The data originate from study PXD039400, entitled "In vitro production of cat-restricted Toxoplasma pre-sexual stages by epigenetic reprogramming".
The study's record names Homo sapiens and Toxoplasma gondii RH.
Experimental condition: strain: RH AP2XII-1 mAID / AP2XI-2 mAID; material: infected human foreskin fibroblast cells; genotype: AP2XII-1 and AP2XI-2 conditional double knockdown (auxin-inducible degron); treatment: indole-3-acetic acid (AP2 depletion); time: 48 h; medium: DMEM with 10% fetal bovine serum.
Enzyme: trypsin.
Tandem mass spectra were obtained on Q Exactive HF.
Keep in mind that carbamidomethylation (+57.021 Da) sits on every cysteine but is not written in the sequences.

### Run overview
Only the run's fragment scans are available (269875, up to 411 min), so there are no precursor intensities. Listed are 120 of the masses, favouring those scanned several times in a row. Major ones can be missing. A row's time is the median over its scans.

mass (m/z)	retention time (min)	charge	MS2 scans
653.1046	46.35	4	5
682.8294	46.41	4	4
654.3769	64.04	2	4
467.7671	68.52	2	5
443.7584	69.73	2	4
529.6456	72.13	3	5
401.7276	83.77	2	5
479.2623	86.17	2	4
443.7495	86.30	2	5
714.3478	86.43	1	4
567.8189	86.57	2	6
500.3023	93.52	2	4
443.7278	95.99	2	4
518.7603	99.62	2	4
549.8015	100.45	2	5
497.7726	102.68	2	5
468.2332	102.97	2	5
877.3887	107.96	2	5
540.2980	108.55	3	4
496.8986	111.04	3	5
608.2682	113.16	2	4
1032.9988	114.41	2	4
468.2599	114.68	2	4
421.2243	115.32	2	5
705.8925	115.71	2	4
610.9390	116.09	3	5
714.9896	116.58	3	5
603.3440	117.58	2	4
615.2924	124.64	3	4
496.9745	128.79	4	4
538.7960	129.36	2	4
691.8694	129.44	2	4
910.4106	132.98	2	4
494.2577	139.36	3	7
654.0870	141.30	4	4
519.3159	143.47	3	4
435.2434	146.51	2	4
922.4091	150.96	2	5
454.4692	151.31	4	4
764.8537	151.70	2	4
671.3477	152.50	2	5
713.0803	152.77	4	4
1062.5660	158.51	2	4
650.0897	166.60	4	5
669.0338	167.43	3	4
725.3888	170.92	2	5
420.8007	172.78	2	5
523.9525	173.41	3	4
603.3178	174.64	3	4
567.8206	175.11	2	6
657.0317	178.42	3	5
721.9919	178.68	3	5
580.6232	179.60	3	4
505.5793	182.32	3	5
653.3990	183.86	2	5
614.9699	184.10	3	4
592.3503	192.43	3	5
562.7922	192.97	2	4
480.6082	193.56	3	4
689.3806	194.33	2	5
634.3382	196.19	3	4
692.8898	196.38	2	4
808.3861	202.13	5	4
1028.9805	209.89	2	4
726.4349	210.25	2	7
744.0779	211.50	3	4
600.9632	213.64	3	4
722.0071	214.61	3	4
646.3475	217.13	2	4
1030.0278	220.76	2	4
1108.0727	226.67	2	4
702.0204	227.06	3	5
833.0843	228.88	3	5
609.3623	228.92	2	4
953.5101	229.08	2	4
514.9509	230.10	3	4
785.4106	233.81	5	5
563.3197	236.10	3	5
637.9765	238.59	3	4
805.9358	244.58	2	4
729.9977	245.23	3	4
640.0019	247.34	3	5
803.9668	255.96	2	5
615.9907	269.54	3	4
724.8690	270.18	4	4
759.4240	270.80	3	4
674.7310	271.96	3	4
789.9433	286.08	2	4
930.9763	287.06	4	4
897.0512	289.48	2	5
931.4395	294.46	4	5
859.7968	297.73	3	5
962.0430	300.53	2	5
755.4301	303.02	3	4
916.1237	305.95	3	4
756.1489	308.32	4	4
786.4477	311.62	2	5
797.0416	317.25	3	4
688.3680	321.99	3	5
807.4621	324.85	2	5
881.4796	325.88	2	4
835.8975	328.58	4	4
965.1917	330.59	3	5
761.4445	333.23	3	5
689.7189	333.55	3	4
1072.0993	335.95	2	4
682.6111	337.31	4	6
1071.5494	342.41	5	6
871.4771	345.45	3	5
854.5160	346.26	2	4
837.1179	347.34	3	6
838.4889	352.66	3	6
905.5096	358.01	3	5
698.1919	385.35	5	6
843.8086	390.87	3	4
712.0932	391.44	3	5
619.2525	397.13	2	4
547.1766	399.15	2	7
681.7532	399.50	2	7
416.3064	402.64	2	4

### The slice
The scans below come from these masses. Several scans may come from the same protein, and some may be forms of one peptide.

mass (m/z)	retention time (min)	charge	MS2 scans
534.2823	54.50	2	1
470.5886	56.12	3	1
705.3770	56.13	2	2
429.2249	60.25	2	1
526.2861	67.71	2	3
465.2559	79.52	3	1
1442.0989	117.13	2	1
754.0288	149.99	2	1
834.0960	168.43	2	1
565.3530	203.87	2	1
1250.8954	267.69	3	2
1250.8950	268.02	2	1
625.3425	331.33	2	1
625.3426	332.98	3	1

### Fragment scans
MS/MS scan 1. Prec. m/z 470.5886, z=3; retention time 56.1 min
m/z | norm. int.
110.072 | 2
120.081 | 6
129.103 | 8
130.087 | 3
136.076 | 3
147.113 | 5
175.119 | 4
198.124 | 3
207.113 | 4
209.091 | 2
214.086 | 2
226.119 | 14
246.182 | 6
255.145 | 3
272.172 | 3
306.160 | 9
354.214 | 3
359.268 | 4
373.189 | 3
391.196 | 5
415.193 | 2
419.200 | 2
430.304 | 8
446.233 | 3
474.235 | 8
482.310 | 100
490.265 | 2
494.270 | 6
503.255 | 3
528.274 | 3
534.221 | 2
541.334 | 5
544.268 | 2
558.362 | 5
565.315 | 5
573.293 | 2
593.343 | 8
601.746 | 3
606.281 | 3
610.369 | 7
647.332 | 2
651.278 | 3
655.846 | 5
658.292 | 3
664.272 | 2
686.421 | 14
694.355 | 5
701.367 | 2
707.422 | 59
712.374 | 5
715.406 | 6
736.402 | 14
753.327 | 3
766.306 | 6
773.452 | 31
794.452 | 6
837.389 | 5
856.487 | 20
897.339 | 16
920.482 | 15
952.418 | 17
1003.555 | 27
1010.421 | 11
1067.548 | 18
Sequences that fit:
1. VDKFM(ox)SGAQALVK [0.99]
Peak assignments: imm F at 120.081, y1-18 at 129.103, y1-17 at 130.087, y1 at 147.113, y2 at 246.182, y3 at 359.268, internal DKF at 391.196, y4 at 430.304, b4 at 490.265, y5-17 at 541.334, y5 at 558.362, y12-17^2 at 647.332, y12^2 at 655.846, y7 at 686.421, y8 at 773.452, y9-64 at 856.487, y9 at 920.482, y10-64 at 1003.555, y10 at 1067.548

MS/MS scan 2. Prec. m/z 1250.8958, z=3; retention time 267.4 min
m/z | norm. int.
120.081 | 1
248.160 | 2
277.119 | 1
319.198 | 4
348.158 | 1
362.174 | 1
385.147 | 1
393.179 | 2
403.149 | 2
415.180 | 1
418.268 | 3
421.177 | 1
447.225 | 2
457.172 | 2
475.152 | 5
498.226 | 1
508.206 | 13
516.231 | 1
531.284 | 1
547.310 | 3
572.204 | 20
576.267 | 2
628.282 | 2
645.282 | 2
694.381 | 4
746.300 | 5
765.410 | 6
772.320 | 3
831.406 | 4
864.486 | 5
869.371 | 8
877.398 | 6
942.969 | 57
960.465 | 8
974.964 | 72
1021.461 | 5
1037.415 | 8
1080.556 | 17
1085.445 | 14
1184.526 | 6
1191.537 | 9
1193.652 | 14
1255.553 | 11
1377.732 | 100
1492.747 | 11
Sequences that fit:
1. DVFTGDELCSDSYAELPPM(ox)DDPSLSEVAFEVATK [0.90]
Peak assignments: imm F at 120.081, y2 at 248.160, internal FE at 277.119, y3 at 319.198, internal AFE at 348.158, b3 at 362.174, internal TGDE at 403.149, y4 at 418.268, internal EVAF at 447.225, internal PM(ox)DD at 475.152, y5 at 547.310, internal PPM(ox)DD at 572.204, y6 at 694.381, b7-18 at 746.300, y7 at 765.410, y8 at 864.486, b8 at 877.398, y18-64^2 at 942.969, y18^2 at 974.964, b9 at 1037.415, y10 at 1080.556, y11 at 1193.652, y13 at 1377.732, y14 at 1492.747

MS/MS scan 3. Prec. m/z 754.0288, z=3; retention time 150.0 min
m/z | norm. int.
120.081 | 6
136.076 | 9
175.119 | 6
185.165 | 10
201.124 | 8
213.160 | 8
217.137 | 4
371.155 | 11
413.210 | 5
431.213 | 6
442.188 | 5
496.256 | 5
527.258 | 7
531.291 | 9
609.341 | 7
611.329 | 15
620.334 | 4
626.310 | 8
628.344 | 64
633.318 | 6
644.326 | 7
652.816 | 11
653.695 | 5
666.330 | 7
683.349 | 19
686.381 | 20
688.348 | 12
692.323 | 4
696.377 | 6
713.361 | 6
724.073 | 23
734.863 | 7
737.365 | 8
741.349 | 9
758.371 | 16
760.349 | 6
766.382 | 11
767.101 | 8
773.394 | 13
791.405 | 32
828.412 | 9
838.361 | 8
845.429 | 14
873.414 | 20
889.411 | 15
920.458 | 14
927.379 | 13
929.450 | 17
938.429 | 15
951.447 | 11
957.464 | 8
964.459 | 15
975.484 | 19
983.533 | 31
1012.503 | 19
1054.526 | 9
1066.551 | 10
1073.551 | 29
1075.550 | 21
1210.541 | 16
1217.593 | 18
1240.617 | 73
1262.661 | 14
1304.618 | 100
Sequences that fit:
1. PCEDTRSSSASFPHLQQRR selected as M+1 [0.35]
2. none of these [0.65]
Peak assignments: imm F at 120.081, y1 at 175.119, b6-18^2 at 371.155, y10-18^2 at 611.329, y10^2 at 620.334

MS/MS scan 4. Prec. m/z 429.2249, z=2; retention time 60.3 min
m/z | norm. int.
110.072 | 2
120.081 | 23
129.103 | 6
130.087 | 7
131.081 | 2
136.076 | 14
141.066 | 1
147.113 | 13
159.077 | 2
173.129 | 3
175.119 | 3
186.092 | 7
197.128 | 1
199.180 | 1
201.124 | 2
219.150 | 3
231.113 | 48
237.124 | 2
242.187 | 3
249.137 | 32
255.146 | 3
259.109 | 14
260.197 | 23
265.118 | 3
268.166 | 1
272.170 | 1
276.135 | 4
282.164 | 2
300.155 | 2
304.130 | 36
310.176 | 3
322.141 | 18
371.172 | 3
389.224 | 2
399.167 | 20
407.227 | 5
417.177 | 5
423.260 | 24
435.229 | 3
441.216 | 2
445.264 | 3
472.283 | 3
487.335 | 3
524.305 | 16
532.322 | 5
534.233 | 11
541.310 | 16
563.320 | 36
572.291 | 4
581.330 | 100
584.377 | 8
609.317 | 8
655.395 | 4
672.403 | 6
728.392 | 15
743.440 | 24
Sequences that fit:
1. EFGTYIK [0.99]
Peak assignments: imm F at 120.081, y1-18 at 129.103, y1-17 at 130.087, internal GT-28 at 131.081, imm Y at 136.076, internal GT-18 at 141.066, y1 at 147.113, internal GT at 159.077, internal TY-28 at 237.124, y2-18 at 242.187, b2-18 at 259.109, y2 at 260.197, internal TY at 265.118, y5-18^2 at 282.164, internal GTY-18 at 304.130, internal GTY at 322.141, b4-18 at 417.177, y3 at 423.260, y4 at 524.305, y5-18 at 563.320, y5 at 581.330, y6 at 728.392

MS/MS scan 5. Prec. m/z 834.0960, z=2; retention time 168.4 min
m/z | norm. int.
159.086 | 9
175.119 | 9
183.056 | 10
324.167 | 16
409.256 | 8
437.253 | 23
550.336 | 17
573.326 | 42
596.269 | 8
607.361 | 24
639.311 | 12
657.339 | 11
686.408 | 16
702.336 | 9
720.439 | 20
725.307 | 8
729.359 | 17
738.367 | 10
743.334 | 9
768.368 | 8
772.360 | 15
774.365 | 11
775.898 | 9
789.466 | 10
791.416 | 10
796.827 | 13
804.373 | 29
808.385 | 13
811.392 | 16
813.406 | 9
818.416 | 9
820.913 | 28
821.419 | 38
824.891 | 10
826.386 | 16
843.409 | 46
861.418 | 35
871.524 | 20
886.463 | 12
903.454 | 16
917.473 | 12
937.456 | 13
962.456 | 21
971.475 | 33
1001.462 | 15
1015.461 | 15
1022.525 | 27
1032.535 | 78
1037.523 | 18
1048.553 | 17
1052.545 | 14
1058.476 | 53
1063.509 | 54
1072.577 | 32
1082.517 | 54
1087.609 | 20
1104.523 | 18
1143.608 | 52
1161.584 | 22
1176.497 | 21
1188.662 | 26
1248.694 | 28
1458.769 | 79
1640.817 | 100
Sequences that fit: not identified

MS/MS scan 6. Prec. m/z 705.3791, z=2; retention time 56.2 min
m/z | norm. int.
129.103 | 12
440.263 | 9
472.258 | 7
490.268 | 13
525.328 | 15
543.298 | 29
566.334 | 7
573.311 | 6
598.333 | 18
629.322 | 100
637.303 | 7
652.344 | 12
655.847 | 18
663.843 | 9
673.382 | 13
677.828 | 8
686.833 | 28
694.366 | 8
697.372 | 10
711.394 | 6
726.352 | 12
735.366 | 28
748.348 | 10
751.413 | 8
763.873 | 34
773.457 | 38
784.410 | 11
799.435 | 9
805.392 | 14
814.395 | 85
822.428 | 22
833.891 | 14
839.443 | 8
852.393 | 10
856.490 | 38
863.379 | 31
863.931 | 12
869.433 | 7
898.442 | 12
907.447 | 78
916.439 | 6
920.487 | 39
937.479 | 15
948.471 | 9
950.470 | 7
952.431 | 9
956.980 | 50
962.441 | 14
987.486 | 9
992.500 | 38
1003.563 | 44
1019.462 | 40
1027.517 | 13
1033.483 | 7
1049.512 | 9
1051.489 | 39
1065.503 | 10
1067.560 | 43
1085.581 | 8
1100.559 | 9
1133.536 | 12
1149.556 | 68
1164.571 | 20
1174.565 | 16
The same neutral mass as scan 1, at another charge and at about the same time. The peaks in common include that scan's b4, y8, y9, y10 and y12^2.
Sequences that fit:
1. VDKFM(ox)SGAQALVK [0.99]
Peak assignments: y1-18 at 129.103, b4-18 at 472.258, b4 at 490.268, y11-64^2 at 566.334, y11^2 at 598.333, b5 at 637.303, y12^2 at 655.847, parent-64^2 at 673.382, y8 at 773.457, b8 at 852.393, y9-64 at 856.490, y9 at 920.487, b9-18 at 962.441, b10-64 at 987.486, y10-64 at 1003.563, b10-18 at 1033.483, b10 at 1051.489, y10 at 1067.560, b11 at 1164.571

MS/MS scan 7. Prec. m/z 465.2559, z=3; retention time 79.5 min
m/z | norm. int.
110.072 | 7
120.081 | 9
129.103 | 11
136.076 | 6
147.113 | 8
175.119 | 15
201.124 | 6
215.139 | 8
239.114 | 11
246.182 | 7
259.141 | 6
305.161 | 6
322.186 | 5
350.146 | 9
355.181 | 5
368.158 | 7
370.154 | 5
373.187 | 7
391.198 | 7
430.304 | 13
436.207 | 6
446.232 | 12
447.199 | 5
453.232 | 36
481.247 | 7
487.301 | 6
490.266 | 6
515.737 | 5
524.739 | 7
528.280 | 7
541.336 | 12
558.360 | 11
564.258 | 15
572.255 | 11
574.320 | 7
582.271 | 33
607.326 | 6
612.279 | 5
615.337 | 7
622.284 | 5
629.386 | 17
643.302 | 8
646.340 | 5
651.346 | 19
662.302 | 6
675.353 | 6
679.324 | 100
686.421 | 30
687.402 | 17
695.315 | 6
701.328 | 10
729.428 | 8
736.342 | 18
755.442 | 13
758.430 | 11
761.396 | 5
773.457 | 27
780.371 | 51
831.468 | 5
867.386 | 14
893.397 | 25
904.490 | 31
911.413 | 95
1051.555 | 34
Compared with scan 6, the neutral mass is about 16.00 Da lighter. Recurring here: scan 6's b4 and y8. Moved by the same mass: that scan's y9 to 904.490, y10 to 1051.555.
Sequences that fit:
1. VDKFMSGAQALVK [0.99]
Peak assignments: imm F at 120.081, y1-18 at 129.103, y1 at 147.113, y2 at 246.182, internal DKF at 391.198, y4 at 430.304, b4 at 490.266, y5-17 at 541.336, y5 at 558.360, y7 at 686.421, y8-18 at 755.442, y8 at 773.457, y9 at 904.490, y10 at 1051.555

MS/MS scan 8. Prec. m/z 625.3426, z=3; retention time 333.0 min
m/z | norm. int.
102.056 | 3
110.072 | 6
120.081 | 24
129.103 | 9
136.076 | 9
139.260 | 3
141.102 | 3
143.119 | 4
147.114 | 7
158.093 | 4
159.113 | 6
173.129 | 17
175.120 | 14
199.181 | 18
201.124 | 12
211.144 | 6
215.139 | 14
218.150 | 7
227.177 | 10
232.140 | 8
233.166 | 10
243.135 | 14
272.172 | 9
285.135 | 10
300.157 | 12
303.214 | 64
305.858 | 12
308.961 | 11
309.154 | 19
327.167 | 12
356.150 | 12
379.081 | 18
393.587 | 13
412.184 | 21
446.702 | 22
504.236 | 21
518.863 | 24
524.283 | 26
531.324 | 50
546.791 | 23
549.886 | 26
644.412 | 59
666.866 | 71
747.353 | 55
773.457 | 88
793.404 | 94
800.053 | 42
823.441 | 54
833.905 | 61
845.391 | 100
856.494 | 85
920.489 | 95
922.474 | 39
Sequences that fit:
1. QGSVGILEGLM(ox)ELLDKR [0.90]
Peak assignments: imm E at 102.056, a2 at 158.093, y1 at 175.120, internal LEG at 300.157, y2 at 303.214, b5-17 at 412.184, b6-18 at 524.283, y4 at 531.324, y5 at 644.412, y11^2 at 666.866, y6 at 773.457, b9-18 at 823.441, y7-64 at 856.494, y7 at 920.489

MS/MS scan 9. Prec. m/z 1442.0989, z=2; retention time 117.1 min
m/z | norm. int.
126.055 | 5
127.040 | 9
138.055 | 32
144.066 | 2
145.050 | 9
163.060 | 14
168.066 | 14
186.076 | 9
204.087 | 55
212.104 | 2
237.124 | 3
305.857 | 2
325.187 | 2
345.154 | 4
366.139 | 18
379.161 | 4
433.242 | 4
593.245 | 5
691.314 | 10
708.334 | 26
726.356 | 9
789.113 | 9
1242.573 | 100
Sequences that fit: not identified

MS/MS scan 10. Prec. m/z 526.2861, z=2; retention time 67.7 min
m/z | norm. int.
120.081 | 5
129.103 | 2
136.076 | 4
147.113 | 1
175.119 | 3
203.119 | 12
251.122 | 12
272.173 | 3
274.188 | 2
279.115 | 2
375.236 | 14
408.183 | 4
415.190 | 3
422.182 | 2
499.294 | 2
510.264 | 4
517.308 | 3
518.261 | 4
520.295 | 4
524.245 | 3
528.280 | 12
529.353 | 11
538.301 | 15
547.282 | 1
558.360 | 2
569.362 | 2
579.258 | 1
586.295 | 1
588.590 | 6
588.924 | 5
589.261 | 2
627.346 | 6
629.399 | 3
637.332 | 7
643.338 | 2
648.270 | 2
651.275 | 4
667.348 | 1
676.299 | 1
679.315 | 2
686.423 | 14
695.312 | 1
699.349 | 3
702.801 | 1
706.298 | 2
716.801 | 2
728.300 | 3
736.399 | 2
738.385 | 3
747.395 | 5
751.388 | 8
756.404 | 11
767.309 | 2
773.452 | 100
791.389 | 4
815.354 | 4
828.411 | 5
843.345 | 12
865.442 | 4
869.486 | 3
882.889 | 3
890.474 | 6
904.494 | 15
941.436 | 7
Against scan 7, this peptide measures about 342.19 Da lighter. The peaks in common include scan 7's y1, y5, y7, y8 and y9.
Sequences that fit:
1. FMSGAQALVK [0.99]
Peak assignments: imm F at 120.081, y1-18 at 129.103, y1 at 147.113, a2 at 251.122, b2 at 279.115, y5 at 558.360, y6 at 629.399, y7 at 686.423, y8 at 773.452, y9 at 904.494

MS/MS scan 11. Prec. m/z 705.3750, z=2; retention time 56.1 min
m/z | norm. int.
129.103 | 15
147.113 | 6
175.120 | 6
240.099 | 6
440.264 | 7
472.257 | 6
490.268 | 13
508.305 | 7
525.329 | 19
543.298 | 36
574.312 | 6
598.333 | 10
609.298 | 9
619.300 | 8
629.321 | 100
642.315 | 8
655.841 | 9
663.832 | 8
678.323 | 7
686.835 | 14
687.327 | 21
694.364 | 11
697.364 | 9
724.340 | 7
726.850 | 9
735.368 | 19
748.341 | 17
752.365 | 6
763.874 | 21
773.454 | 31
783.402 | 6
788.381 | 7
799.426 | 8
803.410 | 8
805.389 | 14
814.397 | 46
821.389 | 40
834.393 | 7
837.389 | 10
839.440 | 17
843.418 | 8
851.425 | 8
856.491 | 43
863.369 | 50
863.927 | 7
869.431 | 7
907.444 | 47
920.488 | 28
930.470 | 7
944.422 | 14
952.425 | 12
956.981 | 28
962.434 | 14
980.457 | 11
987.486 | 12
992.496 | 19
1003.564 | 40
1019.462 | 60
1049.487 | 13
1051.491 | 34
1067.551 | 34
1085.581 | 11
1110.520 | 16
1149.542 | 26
Same precursor as scan 6 and at about the same time. The peaks in common include that scan's b4, b10, y8, y9, y10, y11^2 and y12^2.
Sequences that fit:
1. VDKFM(ox)SGAQALVK [0.90]
Peak assignments: y1-18 at 129.103, y1 at 147.113, b4-18 at 472.257, b4 at 490.268, y11^2 at 598.333, b5-18 at 619.300, y12^2 at 655.841, b6 at 724.340, y8 at 773.454, b8-18 at 834.393, y9-64 at 856.491, y9 at 920.488, b9-18 at 962.434, b9 at 980.457, b10-64 at 987.486, y10-64 at 1003.564, b10 at 1051.491, y10 at 1067.551

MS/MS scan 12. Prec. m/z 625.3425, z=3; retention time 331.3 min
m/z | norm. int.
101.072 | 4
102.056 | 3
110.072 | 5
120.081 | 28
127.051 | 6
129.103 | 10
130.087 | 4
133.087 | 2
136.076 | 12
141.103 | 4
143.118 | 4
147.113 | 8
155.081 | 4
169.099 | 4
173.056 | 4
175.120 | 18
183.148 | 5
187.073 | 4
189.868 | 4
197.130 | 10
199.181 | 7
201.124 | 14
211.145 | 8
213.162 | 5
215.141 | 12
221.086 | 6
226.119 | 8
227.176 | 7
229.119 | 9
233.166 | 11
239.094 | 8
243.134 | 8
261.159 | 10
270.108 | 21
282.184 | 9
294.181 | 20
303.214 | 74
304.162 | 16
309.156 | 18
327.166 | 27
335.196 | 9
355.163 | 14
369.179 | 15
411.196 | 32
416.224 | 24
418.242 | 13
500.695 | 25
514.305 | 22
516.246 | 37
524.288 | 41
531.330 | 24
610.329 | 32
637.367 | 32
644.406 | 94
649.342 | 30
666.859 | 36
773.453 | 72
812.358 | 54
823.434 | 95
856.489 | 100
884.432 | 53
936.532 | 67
Same precursor as scan 8, but 2 min earlier. The peaks in common include scan 8's y1, y2, y4, y5, y6 and y11^2.
Sequences that fit:
1. QGSVGILEGLM(ox)ELLDKR [0.99]
Peak assignments: a1 at 101.072, imm E at 102.056, y1 at 175.120, internal EG at 187.073, internal IL-28 at 199.181, internal LD-28 at 201.124, internal LE-28 at 215.141, internal IL at 227.176, internal LD at 229.119, internal LE at 243.134, y2 at 303.214, b4-17 at 355.163, b5-18 at 411.196, y3 at 418.242, y4-17 at 514.305, b6-18 at 524.288, y4 at 531.330, y10^2 at 610.329, b7-18 at 637.367, y5 at 644.406, y11^2 at 666.859, y6 at 773.453, b9-18 at 823.434, y7-64 at 856.489, b10-18 at 936.532

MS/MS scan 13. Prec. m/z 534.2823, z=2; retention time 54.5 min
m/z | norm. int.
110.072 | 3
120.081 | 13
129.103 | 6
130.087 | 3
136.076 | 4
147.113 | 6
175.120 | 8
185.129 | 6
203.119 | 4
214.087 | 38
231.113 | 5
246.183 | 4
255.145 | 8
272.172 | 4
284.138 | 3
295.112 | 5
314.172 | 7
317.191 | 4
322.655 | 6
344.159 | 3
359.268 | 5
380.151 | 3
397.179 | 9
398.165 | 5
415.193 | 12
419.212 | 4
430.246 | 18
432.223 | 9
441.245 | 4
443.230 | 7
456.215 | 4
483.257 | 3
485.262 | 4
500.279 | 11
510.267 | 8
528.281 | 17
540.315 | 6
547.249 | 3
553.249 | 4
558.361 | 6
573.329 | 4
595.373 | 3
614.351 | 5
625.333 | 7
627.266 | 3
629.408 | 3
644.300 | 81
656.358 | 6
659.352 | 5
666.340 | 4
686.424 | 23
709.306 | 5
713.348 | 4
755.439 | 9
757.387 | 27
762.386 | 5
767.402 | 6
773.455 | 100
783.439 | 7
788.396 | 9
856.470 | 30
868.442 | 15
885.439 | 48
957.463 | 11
Relative to scan 10, this peptide measures about 15.99 Da heavier. Recurring here: scan 10's y1, y5, y6, y7 and y8. Shifted by that mass: scan 10's b2 to 295.112.
Sequences that fit:
1. FM(ox)SGAQALVK [0.99]
Peak assignments: imm F at 120.081, y1-18 at 129.103, y1-17 at 130.087, y1 at 147.113, b2-64 at 231.113, y2 at 246.183, b2 at 295.112, internal SGAQ at 344.159, y3 at 359.268, y5 at 558.361, y6 at 629.408, y7 at 686.424, b7 at 709.306, y8-18 at 755.439, y8 at 773.455

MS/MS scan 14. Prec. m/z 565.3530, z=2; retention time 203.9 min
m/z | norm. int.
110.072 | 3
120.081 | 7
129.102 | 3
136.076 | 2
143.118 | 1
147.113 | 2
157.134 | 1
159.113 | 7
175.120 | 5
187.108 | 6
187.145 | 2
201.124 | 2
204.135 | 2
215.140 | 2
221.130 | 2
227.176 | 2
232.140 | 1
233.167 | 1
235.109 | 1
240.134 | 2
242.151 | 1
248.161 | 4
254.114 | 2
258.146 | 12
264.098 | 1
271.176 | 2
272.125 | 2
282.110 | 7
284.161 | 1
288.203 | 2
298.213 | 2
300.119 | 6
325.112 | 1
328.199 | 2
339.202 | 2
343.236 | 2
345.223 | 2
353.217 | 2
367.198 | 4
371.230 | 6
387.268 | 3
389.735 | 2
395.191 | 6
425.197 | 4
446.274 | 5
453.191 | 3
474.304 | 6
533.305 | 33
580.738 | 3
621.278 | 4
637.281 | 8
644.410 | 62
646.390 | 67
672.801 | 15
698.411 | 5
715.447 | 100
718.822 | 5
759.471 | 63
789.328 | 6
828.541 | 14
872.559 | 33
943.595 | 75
Sequences that fit:
1. SVALLLSTLGR [0.99]
Peak assignments: a2 at 159.113, y1 at 175.120, b2 at 187.108, internal TL-28 at 187.145, internal LS at 201.124, internal TL at 215.140, internal LL at 227.176, y2 at 232.140, b3-18 at 240.134, b3 at 258.146, internal ALL at 298.213, y3-17 at 328.199, a4 at 343.236, y3 at 345.223, b4-18 at 353.217, b4 at 371.230, y4 at 446.274, y5 at 533.305, y6 at 646.390, y7 at 759.471, y8 at 872.559, y9 at 943.595

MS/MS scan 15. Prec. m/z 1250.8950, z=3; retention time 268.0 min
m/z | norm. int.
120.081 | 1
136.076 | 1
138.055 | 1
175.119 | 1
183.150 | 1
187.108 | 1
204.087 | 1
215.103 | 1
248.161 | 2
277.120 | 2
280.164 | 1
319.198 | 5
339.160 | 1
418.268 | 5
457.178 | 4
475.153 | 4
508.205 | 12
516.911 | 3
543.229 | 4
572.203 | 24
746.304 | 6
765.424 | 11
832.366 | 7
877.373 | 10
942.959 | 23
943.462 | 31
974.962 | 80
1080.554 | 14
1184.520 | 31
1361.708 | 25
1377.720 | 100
Same precursor as scan 2. Shared peaks include scan 2's y2, y3, y4, y7, y10, y13 and y18^2.
Sequences that fit:
1. DVFTGDELCSDSYAELPPM(ox)DDPSLSEVAFEVATK [0.60]
2. none of these [0.40]
Peak assignments: imm F at 120.081, imm Y at 136.076, a2 at 187.108, b2 at 215.103, y2 at 248.161, internal FE at 277.120, y3 at 319.198, y4 at 418.268, internal PPM(ox)D at 457.178, internal PM(ox)DD at 475.153, internal PPM(ox)DD at 572.203, b7-18 at 746.304, y7 at 765.424, y18^2 at 974.962, y10 at 1080.554, y13 at 1377.720

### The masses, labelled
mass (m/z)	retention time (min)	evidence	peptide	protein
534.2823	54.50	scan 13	FM(ox)SGAQALVK	Putative histamine-releasing factor (B9PRK3)
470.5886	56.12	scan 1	VDKFM(ox)SGAQALVK	Putative histamine-releasing factor (B9PRK3)
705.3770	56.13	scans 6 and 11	VDKFM(ox)SGAQALVK	Putative histamine-releasing factor (B9PRK3)
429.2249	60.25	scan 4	EFGTYIK	Putative histamine-releasing factor (B9PRK3)
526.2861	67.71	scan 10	FMSGAQALVK	Putative histamine-releasing factor (B9PRK3)
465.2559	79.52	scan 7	VDKFMSGAQALVK	Putative histamine-releasing factor (B9PRK3)
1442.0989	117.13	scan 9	unassigned	-
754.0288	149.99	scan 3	PCEDTRSSSASFPHLQQRR selected as M+1 (only a guess)	-
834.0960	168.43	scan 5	unassigned	-
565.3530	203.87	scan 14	SVALLLSTLGR	2-(3-amino-3-carboxypropyl)histidine synthase subunit 1 (B9QB06)
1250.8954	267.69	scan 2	DVFTGDELCSDSYAELPPM(ox)DDPSLSEVAFEVATK	Putative histamine-releasing factor (B9PRK3)
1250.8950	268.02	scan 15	DVFTGDELCSDSYAELPPM(ox)DDPSLSEVAFEVATK (uncertain)	Putative histamine-releasing factor (B9PRK3), if the peptide is right
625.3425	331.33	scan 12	QGSVGILEGLM(ox)ELLDKR	2-(3-amino-3-carboxypropyl)histidine synthase subunit 1 (B9QB06)
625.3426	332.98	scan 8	QGSVGILEGLM(ox)ELLDKR	2-(3-amino-3-carboxypropyl)histidine synthase subunit 1 (B9QB06)

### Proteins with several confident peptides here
- Scans 1, 2, 4, 6, 7, 10, 11 and 13: 4 peptides of Putative histamine-releasing factor (BN1205_000680, B9PRK3, Toxoplasma gondii). These scans cover residues 6-39, 86-92 and 110-122 of its 171 residues. Scan 15 may belong here too.
- Scans 8, 12 and 14: 2 peptides of 2-(3-amino-3-carboxypropyl)histidine synthase subunit 1 (BN1205_073430, B9QB06, Toxoplasma gondii). These scans cover residues 422-449 of its 571 residues.